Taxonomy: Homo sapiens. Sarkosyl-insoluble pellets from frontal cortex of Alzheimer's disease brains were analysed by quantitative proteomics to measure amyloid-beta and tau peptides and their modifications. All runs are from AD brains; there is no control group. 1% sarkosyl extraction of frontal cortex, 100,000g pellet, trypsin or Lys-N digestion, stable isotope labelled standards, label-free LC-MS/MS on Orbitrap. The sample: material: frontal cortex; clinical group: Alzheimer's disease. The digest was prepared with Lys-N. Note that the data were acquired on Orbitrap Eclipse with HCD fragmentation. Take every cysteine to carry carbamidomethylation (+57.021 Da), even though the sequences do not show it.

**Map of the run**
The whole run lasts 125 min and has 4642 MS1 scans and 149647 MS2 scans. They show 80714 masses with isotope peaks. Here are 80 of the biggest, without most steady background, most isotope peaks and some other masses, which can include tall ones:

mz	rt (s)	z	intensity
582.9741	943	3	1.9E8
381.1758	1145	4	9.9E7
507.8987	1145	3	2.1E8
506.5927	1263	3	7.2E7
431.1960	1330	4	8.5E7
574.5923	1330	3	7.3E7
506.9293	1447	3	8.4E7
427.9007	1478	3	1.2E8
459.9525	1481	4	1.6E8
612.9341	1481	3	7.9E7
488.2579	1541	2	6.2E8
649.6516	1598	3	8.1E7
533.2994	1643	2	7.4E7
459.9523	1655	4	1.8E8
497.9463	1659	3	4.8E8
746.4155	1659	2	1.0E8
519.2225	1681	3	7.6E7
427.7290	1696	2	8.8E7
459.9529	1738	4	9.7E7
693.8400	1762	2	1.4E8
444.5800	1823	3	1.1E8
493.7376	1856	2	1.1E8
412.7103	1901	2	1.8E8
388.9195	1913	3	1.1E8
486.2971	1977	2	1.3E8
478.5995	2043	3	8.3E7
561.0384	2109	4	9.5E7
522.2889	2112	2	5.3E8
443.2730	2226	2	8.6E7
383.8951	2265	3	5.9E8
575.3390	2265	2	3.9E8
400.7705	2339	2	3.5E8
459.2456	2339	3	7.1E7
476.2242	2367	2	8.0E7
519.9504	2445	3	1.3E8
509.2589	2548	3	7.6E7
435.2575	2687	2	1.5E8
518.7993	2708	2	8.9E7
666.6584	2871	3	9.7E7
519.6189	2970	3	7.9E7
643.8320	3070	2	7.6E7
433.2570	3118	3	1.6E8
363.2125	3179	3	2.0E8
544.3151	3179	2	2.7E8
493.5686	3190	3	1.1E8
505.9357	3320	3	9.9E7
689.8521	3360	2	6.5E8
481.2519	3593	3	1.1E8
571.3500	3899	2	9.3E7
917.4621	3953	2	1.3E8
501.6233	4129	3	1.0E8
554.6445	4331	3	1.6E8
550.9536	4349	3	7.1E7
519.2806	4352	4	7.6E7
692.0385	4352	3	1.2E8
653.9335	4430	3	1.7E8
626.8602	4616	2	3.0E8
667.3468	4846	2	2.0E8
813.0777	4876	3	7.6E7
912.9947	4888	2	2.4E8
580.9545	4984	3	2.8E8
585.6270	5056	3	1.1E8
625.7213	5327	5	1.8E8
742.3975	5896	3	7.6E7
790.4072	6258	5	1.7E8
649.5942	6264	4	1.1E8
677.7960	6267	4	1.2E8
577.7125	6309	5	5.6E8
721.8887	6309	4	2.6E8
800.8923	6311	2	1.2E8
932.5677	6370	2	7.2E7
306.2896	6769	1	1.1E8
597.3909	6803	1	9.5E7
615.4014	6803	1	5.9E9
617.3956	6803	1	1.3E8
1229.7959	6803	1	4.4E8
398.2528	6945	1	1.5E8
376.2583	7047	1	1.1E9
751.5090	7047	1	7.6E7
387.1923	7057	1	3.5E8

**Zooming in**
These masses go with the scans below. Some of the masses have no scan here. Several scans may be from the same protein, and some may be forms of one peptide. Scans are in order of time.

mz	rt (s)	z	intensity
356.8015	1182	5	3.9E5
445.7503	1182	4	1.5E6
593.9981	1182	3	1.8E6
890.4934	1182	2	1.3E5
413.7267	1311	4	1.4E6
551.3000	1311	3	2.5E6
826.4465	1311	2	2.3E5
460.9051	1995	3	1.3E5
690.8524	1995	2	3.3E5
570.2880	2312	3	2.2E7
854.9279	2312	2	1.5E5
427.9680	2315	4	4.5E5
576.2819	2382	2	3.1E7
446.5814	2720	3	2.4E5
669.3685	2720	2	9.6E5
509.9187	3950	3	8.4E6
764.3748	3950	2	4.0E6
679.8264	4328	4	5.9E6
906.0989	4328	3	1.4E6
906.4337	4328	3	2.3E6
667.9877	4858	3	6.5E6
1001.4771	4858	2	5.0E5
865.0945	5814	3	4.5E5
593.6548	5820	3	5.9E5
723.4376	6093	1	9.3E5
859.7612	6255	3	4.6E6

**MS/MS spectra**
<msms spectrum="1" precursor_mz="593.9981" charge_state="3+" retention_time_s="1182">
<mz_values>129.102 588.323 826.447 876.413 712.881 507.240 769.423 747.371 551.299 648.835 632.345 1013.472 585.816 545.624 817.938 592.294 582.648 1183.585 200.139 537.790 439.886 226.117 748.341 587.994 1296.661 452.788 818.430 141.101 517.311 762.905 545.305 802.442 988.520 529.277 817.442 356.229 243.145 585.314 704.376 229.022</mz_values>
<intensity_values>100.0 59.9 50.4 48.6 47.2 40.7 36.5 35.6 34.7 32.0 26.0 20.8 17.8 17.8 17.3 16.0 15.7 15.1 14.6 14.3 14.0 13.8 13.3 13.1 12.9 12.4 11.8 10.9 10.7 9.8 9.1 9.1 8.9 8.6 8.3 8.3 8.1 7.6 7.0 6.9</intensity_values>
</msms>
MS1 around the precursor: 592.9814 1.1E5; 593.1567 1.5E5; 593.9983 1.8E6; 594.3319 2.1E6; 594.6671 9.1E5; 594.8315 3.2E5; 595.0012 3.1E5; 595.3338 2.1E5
Identified fragments:
129.102,y1-H2O+
226.117,b2-NH3+
243.145,b2+
356.229,b3+
452.788,b8++
507.240,y8++
517.311,b9++
551.299,y14+++
587.994,precursor-H2O+++
588.323,precursor-NH3+++
592.294,y10++
632.345,y5+
648.835,y11++
704.376,y12-NH3++
712.881,y12++
747.371,y6+
769.423,y13++
817.442,b14++
817.938,y14-NH3++
826.447,y14++
876.413,y7+
1013.472,y8+
1183.585,y10+
1296.661,y11+
Peptide: KNIKLGIHEDSQNRK
ID confidence: 99%

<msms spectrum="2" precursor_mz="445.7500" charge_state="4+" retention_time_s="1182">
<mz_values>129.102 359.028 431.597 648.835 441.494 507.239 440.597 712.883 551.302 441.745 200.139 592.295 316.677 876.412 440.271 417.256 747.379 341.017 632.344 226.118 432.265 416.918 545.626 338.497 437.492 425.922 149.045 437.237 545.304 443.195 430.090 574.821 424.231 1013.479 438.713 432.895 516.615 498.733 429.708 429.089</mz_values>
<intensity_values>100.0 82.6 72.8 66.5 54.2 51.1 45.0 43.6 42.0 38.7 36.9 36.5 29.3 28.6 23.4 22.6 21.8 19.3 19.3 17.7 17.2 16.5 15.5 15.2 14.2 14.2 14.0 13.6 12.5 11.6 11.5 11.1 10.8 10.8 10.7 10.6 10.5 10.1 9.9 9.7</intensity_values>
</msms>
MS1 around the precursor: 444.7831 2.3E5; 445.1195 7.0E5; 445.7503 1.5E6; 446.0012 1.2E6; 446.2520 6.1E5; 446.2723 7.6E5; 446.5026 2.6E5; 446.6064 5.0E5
The same neutral mass as scan 1, in a different charge state and at about the same time. The peaks in common include scan 1's y6+, y7+, y8+, y8++, y10++, y11++, y12++ and y14+++.
Identified fragments:
129.102,y1-H2O+
226.118,b2-NH3+
316.677,y5++
338.497,y8+++
417.256,y3+
429.708,y7-H2O++
432.895,y11+++
438.713,y7++
441.494,precursor-NH3++++
441.745,precursor-NH3++++ M+1
498.733,y8-NH3++
507.239,y8++
545.304,b14+++
551.302,y14+++
574.821,b10++
592.295,y10++
632.344,y5+
648.835,y11++
712.883,y12++
747.379,y6+
876.412,y7+
1013.479,y8+
Peptide: KNIKLGIHEDSQNRK
ID confidence: 99%

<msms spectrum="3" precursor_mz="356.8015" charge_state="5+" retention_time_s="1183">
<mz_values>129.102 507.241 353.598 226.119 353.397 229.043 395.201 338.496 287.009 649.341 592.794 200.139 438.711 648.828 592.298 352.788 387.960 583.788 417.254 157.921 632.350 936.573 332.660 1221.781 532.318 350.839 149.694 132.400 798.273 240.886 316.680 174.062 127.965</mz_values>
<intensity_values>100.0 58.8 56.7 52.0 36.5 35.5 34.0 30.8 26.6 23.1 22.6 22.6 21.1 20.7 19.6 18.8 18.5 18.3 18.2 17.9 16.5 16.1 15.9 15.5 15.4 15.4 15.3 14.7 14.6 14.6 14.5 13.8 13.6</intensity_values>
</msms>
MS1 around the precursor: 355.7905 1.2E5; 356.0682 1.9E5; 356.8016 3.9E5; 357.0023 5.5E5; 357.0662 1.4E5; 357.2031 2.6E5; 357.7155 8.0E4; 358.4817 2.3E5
Same neutral mass as scan 2, at another charge and at about the same time. Recurring here: scan 2's y3+, y5+, y5++, y7++, y8++, y8+++, y10++ and y11++.
Identified fragments:
129.102,y1-H2O+
226.119,b2-NH3+
316.680,y5++
338.496,y8+++
353.397,precursor-NH3^5
353.598,precursor-NH3^5 M+1
395.201,y10+++
417.254,y3+
438.711,y7++
507.241,y8++
583.788,y10-NH3++
592.298,y10++
632.350,y5+
648.828,y11++
Peptide: KNIKLGIHEDSQNRK
ID confidence: 90%

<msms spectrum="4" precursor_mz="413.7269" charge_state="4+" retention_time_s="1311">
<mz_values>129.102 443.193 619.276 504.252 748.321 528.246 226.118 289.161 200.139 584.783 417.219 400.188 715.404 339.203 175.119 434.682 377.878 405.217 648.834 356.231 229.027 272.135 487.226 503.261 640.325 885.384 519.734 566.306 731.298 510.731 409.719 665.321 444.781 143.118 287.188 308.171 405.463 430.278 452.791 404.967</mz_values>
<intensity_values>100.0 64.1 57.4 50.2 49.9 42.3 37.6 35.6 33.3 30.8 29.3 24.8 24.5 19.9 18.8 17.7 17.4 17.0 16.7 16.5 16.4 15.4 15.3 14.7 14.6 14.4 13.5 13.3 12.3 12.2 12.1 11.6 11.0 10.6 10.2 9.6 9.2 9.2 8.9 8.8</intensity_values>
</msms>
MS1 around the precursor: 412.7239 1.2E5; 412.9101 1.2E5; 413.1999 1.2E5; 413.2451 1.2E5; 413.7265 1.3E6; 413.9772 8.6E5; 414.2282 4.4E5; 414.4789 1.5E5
Compared with scan 2, the neutral mass is about 128.09 Da lighter. Moved by the same mass: scan 2's y3+ to 289.161 (y2+ here), y5+ to 504.252 (y4+ here), y6+ to 619.276 (y5+ here), y7+ to 748.321 (y6+ here), y8+ to 885.384 (y7+ here).
Identified fragments:
175.119,y1+
226.118,b2-NH3+
272.135,y2-NH3+
289.161,y2+
308.171,internal-GIH
339.203,b3-NH3+
356.231,b3+
400.188,y3-NH3+
417.219,y3+
434.682,y7-NH3++
443.193,y7++
452.791,b8++
487.226,y4-NH3+
504.252,y4+
519.734,y9-NH3++
528.246,y9++
566.306,b10-NH3++
584.783,y10++
619.276,y5+
640.325,y11-NH3++
648.834,y11++
731.298,y6-NH3+
748.321,y6+
885.384,y7+
Peptide: KNIKLGIHEDSQNR
ID confidence: 99%

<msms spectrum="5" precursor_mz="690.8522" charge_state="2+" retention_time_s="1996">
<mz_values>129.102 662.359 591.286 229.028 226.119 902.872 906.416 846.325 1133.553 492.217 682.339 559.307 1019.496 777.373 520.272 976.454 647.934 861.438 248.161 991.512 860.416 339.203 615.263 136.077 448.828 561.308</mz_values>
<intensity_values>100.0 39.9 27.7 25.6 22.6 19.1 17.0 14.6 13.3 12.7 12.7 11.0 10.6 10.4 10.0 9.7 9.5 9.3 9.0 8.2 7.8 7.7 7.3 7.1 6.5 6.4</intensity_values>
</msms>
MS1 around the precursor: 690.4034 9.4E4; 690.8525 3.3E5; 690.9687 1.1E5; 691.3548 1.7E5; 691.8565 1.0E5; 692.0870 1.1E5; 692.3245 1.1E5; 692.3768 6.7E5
Identified fragments:
136.077,Y immonium
248.161,y2+
520.272,b4+
682.339,precursor-NH3++
777.373,b6+
861.438,y7+
906.416,b7+
976.454,y8+
1019.496,b8+
1133.553,b9+
Peptide: KYIDQEELNKT
ID confidence: 99%

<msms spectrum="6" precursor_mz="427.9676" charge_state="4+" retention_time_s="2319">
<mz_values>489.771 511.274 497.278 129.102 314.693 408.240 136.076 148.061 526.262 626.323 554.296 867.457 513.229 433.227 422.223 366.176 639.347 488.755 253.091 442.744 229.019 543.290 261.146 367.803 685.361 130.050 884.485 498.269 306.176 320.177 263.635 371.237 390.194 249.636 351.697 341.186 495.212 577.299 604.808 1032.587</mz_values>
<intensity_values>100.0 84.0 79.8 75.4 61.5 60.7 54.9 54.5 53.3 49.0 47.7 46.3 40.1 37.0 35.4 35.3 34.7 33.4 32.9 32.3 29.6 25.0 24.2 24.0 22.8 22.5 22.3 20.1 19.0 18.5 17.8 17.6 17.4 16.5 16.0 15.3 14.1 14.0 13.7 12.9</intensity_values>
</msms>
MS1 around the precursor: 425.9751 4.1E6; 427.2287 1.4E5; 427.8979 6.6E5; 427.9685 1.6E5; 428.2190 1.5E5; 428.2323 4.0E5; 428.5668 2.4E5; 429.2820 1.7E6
Identified fragments:
136.076,Y immonium
351.697,y5++
408.240,y6++
489.771,y7++
554.296,y8++
685.361,y5-NH3+
Peptide: KEDQTEYLEERRI
ID confidence: 90%

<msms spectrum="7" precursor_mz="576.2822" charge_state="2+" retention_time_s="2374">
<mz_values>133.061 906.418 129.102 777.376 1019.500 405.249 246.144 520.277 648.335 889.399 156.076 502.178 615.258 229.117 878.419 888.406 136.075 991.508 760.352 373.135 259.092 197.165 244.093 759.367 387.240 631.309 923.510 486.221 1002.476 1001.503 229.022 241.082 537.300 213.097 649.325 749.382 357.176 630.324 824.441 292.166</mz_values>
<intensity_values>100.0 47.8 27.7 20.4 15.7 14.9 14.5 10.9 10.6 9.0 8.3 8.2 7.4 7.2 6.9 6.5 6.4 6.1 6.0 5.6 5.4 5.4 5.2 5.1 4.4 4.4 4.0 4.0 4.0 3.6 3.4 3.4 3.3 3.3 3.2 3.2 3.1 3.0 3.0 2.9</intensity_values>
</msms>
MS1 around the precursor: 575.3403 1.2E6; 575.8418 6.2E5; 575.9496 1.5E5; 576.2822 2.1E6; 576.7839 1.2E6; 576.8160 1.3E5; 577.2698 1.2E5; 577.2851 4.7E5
Compared with scan 5, the neutral mass is about 229.14 Da lighter. The peaks in common include that scan's b4+, b6+, b7+ and b8+.
Identified fragments:
133.061,y1+
136.075,Y immonium
229.117,y2-NH3+
241.082,internal-EE-H2O
244.093,internal-DQ
246.144,y2+
259.092,internal-EE
292.166,b2+
357.176,y3-H2O+
373.135,internal-DQE
387.240,b3-H2O+
405.249,b3+
486.221,y4-H2O+
502.178,internal-DQEE
520.277,b4+
615.258,y5-NH3+
630.324,b5-H2O+
631.309,b5-NH3+
648.335,b5+
749.382,a6+
759.367,b6-H2O+
760.352,b6-NH3+
777.376,b6+
878.419,a7+
888.406,b7-H2O+
889.399,b7-NH3+
906.418,b7+
991.508,a8+
1002.476,b8-NH3+
1019.500,b8+
Peptide: KYIDQEELN
ID confidence: 99%

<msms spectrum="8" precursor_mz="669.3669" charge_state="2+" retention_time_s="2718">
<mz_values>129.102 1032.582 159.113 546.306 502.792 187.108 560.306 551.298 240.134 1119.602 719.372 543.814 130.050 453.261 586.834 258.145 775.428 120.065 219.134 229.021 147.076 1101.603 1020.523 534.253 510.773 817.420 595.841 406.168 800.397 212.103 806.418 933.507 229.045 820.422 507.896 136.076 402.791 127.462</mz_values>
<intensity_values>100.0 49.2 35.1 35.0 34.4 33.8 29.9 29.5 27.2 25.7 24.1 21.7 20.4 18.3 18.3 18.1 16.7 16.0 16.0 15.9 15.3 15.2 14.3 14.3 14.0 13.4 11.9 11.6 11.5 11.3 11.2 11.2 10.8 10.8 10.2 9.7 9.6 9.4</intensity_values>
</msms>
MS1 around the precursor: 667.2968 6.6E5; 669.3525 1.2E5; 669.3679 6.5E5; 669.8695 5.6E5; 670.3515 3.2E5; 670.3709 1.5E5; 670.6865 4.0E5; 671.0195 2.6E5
Identified fragments:
120.065,y1+
219.134,y2+
240.134,b2-H2O+
258.145,b2+
534.253,b4+
551.298,b10-H2O++
560.306,b10++
719.372,b6+
820.422,b7+
933.507,b8+
1032.582,b9+
1101.603,b10-H2O+
1119.602,b10+
Peptide: KEFEGKTLVSVT
ID confidence: 99%

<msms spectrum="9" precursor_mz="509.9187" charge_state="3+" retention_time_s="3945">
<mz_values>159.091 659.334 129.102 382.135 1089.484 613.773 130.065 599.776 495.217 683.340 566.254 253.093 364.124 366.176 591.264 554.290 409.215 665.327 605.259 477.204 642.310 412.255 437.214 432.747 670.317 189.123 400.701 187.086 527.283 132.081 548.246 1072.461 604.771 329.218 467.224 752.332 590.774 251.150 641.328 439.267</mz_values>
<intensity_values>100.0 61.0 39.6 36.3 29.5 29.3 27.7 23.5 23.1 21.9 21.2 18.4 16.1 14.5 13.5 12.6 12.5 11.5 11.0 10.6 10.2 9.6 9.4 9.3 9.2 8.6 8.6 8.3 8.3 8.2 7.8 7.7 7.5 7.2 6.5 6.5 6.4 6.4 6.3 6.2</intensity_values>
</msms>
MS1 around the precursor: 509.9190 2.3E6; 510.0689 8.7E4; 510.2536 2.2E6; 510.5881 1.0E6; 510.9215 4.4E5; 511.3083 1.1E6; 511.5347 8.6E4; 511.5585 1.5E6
Identified fragments:
159.091,W immonium
189.123,y2+
251.150,internal-HL
253.093,internal-DH
329.218,b3+
364.124,internal-EDH-H2O
366.176,internal-DHL
382.135,internal-EDH
412.255,b4-H2O+
437.214,internal-DHLA
439.267,y4+
467.224,y12+++
495.217,internal-EDHL
527.283,b5-NH3+
554.290,y5+
591.264,y10-H2O++
604.771,b10-H2O++
605.259,b10-NH3++
613.773,b10++
641.328,b6-H2O+
642.310,b6-NH3+
659.334,b6+
665.327,y6-H2O+
670.317,b11++
683.340,y6+
1072.461,b9-NH3+
1089.484,b9+
Peptide: KSLTNDWEDHLAV
ID confidence: 99%

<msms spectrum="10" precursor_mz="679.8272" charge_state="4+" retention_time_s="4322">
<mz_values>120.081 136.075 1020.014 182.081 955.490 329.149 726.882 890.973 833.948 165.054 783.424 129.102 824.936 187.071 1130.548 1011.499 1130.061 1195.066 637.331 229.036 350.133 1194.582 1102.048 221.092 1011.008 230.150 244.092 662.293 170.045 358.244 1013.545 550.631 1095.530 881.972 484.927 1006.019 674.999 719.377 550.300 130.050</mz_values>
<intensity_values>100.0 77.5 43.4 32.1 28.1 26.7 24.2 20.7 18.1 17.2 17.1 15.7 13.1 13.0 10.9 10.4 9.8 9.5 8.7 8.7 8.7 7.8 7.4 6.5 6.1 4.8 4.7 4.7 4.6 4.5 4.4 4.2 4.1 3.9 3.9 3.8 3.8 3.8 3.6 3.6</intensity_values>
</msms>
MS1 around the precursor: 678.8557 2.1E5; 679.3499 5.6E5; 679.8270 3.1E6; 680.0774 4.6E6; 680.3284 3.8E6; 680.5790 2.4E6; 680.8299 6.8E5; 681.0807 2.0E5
Identified fragments:
120.081,F immonium
136.075,Y immonium
182.081,y1+
187.071,internal-GE
221.092,internal-YG
230.150,b2+
244.092,internal-NE
329.149,y2+
350.133,internal-EYG
358.244,b3+
484.927,b12+++
637.331,b16+++
726.882,b12++
783.424,b13++
824.936,b14-H2O++
833.948,b14++
881.972,b15-H2O++
890.973,b15++
955.490,b16++
1011.008,b17-H2O++
1011.499,b17-NH3++
1020.014,b17++
1130.061,b19++
1194.582,b20++
Peptide: KTKPIWTRNPDDITNEEYGEFY
ID confidence: 99%

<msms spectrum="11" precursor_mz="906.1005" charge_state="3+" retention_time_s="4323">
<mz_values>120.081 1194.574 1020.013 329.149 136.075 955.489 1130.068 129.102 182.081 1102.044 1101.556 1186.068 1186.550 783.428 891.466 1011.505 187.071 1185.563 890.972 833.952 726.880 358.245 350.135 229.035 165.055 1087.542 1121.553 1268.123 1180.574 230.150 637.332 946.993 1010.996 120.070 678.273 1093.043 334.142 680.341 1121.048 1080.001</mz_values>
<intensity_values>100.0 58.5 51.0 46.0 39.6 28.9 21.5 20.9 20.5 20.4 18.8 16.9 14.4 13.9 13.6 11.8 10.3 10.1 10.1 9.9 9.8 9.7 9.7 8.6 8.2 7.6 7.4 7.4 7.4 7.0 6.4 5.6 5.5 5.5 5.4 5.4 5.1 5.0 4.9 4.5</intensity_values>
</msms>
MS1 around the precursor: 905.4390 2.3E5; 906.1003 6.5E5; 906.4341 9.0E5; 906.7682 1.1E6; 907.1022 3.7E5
Same neutral mass as scan 10, in a different charge state and at about the same time. Shared peaks include that scan's b14++, b15++, b16++, b17++, b19++, b20++, y1+ and y2+.
Identified fragments:
120.081,F immonium
136.075,Y immonium
182.081,y1+
187.071,internal-GE
230.150,b2+
329.149,y2+
334.142,internal-GEF
350.135,internal-EYG
358.245,b3+
678.273,y5+
726.880,b12++
783.428,b13++
833.952,b14++
890.972,b15++
891.466,b15++ M+1
946.993,b16-NH3++
955.489,b16++
1010.996,b17-H2O++
1011.505,b17-NH3++
1020.013,b17++
1093.043,b18-NH3++
1101.556,b18++
1121.048,b19-H2O++
1121.553,b19-NH3++
1130.068,b19++
1185.563,b20-H2O++
1186.068,b20-NH3++
1194.574,b20++
1268.123,b21++
Peptide: KTKPIWTRNPDDITNEEYGEFY
ID confidence: 99%

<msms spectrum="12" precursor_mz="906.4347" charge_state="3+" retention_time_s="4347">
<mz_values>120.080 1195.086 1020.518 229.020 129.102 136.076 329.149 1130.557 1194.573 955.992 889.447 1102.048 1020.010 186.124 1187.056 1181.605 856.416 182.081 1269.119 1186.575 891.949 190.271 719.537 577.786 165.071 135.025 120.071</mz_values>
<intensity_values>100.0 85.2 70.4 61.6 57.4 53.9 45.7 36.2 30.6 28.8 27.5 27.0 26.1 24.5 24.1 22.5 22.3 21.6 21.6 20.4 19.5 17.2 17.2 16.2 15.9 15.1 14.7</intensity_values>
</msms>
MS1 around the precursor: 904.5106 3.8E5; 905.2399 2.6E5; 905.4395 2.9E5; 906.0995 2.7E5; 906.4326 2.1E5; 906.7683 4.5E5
Identified fragments:
120.080,F immonium
136.076,Y immonium
182.081,y1+
329.149,y2+
955.992,b16++
1020.518,b17++
1102.048,b18++
1130.557,b19++
1186.575,b20-NH3++
1195.086,b20++
Peptide: KTKPIWTRNPDDITN(deam)EEYGEFY
ID confidence: 40%
Could also be: KTKPIWTRN(deam)PDDITNEEYGEFY, 35%
The peaks do not settle the modification site.

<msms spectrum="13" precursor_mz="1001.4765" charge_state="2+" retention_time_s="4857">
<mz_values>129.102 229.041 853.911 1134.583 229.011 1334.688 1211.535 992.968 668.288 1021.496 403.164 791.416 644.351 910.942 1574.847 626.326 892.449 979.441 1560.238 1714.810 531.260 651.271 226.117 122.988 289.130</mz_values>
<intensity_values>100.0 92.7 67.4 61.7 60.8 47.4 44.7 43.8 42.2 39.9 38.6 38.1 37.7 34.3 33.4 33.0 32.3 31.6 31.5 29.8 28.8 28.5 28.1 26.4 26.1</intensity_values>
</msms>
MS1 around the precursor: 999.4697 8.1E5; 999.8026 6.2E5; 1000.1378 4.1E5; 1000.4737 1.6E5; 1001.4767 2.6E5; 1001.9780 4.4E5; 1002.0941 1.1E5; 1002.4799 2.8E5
Identified fragments:
289.130,b2+
403.164,internal-CLE
531.260,b4+
626.326,b5-H2O+
644.351,b5+
651.271,y5-NH3+
668.288,y5+
791.416,b6+
853.911,b14++
892.449,b7+
910.942,b15++
992.968,precursor-NH3++
1021.496,b8+
1134.583,b9+
1211.535,y10+
1334.688,b11+
Peptide: KCLELFTELAEDKENY
ID confidence: 99%

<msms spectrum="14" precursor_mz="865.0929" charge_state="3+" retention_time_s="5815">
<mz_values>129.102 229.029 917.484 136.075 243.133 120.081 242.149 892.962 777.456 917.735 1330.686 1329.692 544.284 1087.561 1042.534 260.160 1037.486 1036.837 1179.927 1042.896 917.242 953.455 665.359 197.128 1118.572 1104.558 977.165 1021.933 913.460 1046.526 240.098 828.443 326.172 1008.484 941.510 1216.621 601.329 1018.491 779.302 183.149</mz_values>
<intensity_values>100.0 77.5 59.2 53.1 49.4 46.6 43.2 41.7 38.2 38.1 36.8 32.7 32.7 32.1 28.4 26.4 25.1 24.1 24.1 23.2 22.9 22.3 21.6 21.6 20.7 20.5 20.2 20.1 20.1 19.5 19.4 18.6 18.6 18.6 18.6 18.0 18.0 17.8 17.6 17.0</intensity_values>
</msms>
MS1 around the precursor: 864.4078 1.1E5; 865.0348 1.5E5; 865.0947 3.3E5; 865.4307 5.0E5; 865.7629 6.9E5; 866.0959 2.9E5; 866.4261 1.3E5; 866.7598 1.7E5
Identified fragments:
136.075,Y immonium
242.149,y2-H2O+
243.133,y2-NH3+
260.160,y2+
326.172,internal-PID
544.284,b9++
665.359,b11++
777.456,b7+
1087.561,b9+
1329.692,b11+
1330.686,b11+ M+1
Peptide: KHGLEVIYM(ox)IEPIDEYCVQQL
ID confidence: 60%

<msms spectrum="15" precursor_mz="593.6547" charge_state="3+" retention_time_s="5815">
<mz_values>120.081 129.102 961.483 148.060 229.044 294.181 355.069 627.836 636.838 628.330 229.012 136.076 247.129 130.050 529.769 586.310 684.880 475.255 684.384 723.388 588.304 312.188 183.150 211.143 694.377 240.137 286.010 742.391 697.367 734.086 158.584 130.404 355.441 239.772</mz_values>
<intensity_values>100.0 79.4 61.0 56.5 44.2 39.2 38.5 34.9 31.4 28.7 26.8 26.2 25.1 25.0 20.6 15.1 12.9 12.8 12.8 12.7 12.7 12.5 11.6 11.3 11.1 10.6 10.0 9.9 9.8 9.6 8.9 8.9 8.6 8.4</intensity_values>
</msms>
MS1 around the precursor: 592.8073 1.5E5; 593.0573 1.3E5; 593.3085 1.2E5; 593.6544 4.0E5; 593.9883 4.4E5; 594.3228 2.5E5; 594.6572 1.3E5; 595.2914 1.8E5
Identified fragments:
120.081,F immonium
130.050,y1-H2O+
136.076,Y immonium
148.060,y1+
183.150,internal-PI-CO
211.143,internal-PI
247.129,y2+
294.181,internal-PIT-H2O
312.188,internal-PIT
475.255,internal-YPIT
529.769,b9++
586.310,b10++
627.836,b11-H2O++
628.330,b5+
636.838,b11++
684.384,b12-H2O++
684.880,b12-NH3++
723.388,b6-H2O+
961.483,b8+
Peptide: KHSQFIGYPITLFVE
ID confidence: 99%

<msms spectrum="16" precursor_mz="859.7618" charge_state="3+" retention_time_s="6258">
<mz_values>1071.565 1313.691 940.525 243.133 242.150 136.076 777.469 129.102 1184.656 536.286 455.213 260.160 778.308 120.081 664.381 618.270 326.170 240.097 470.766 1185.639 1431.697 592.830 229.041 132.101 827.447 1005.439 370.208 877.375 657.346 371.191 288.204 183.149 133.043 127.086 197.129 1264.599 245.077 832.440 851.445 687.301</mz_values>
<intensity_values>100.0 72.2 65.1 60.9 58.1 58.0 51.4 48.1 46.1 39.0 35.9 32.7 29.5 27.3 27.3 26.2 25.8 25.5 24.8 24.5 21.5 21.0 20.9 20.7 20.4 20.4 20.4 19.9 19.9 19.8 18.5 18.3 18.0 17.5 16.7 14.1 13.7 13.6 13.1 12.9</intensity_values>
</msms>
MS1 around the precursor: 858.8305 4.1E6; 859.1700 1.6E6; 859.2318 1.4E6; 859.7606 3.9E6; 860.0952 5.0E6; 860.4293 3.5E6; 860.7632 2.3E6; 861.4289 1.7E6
Identified fragments:
132.101,y1+
133.043,C(cam) immonium
136.076,Y immonium
242.150,y2-H2O+
243.133,y2-NH3+
245.077,internal-DE
260.160,y2+
326.170,internal-PID
370.208,y3-H2O+
371.191,y3-NH3+
455.213,internal-EPID
470.766,b8++
536.286,b9++
592.830,b10++
657.346,b11++
664.381,b6+
777.469,b7+
778.308,internal-PIDEYC
940.525,b8+
1071.565,b9+
1184.656,b10+
1264.599,y10+
1313.691,b11+
Peptide: KHGLEVIYMIEPIDEYCVQQL
ID confidence: 90%

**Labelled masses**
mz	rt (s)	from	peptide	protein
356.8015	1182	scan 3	KNIKLGIHEDSQNRK	HSP90AA1
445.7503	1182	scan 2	KNIKLGIHEDSQNRK	HSP90AA1
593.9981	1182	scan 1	KNIKLGIHEDSQNRK	HSP90AA1
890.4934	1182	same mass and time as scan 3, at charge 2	KNIKLGIHEDSQNRK	HSP90AA1
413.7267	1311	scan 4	KNIKLGIHEDSQNR	HSP90AA1
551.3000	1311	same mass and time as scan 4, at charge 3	KNIKLGIHEDSQNR	HSP90AA1
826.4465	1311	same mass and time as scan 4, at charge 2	KNIKLGIHEDSQNR	HSP90AA1
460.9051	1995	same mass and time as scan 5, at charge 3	KYIDQEELNKT	HSP90AA1 (or a close relative)
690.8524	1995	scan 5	KYIDQEELNKT	HSP90AA1 (or a close relative)
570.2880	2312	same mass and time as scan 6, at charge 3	KEDQTEYLEERRI	HSP90AA1
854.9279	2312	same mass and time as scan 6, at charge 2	KEDQTEYLEERRI	HSP90AA1
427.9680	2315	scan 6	KEDQTEYLEERRI	HSP90AA1
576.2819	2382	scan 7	KYIDQEELN	HSP90AA1 (or a close relative)
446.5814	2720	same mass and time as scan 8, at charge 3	KEFEGKTLVSVT	HSP90AA1 (or a close relative)
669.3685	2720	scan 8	KEFEGKTLVSVT	HSP90AA1 (or a close relative)
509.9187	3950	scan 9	KSLTNDWEDHLAV	HSP90AA1 (or a close relative)
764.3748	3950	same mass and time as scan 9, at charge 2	KSLTNDWEDHLAV	HSP90AA1 (or a close relative)
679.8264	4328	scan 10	KTKPIWTRNPDDITNEEYGEFY	HSP90AA1
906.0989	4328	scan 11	KTKPIWTRNPDDITNEEYGEFY	HSP90AA1
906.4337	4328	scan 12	KTKPIWTRNPDDITN(deam)EEYGEFY (only a guess)	HSP90AA1, if the peptide is right
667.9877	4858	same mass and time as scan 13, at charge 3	KCLELFTELAEDKENY	HSP90AA1
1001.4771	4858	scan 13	KCLELFTELAEDKENY	HSP90AA1
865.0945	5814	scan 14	KHGLEVIYM(ox)IEPIDEYCVQQL (uncertain)	HSP90AA1, if the peptide is right
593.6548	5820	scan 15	KHSQFIGYPITLFVE	HSP90AA1 (or a close relative)
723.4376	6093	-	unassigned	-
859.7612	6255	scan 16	KHGLEVIYMIEPIDEYCVQQL	HSP90AA1

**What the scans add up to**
- Scans 1, 2, 3, 4, 5, 6, 7, 8, 9, 10, 11, 13, 15 and 16: 11 peptides of Heat shock protein HSP 90-alpha (HSP90AA1, P07900). These scans cover residues 191-203, 209-223, 283-326, 419-434, 443-457 and 513-545 of its 732 residues. 5 of the peptides could also come from a close relative. Scans 12 and 14 may belong here too.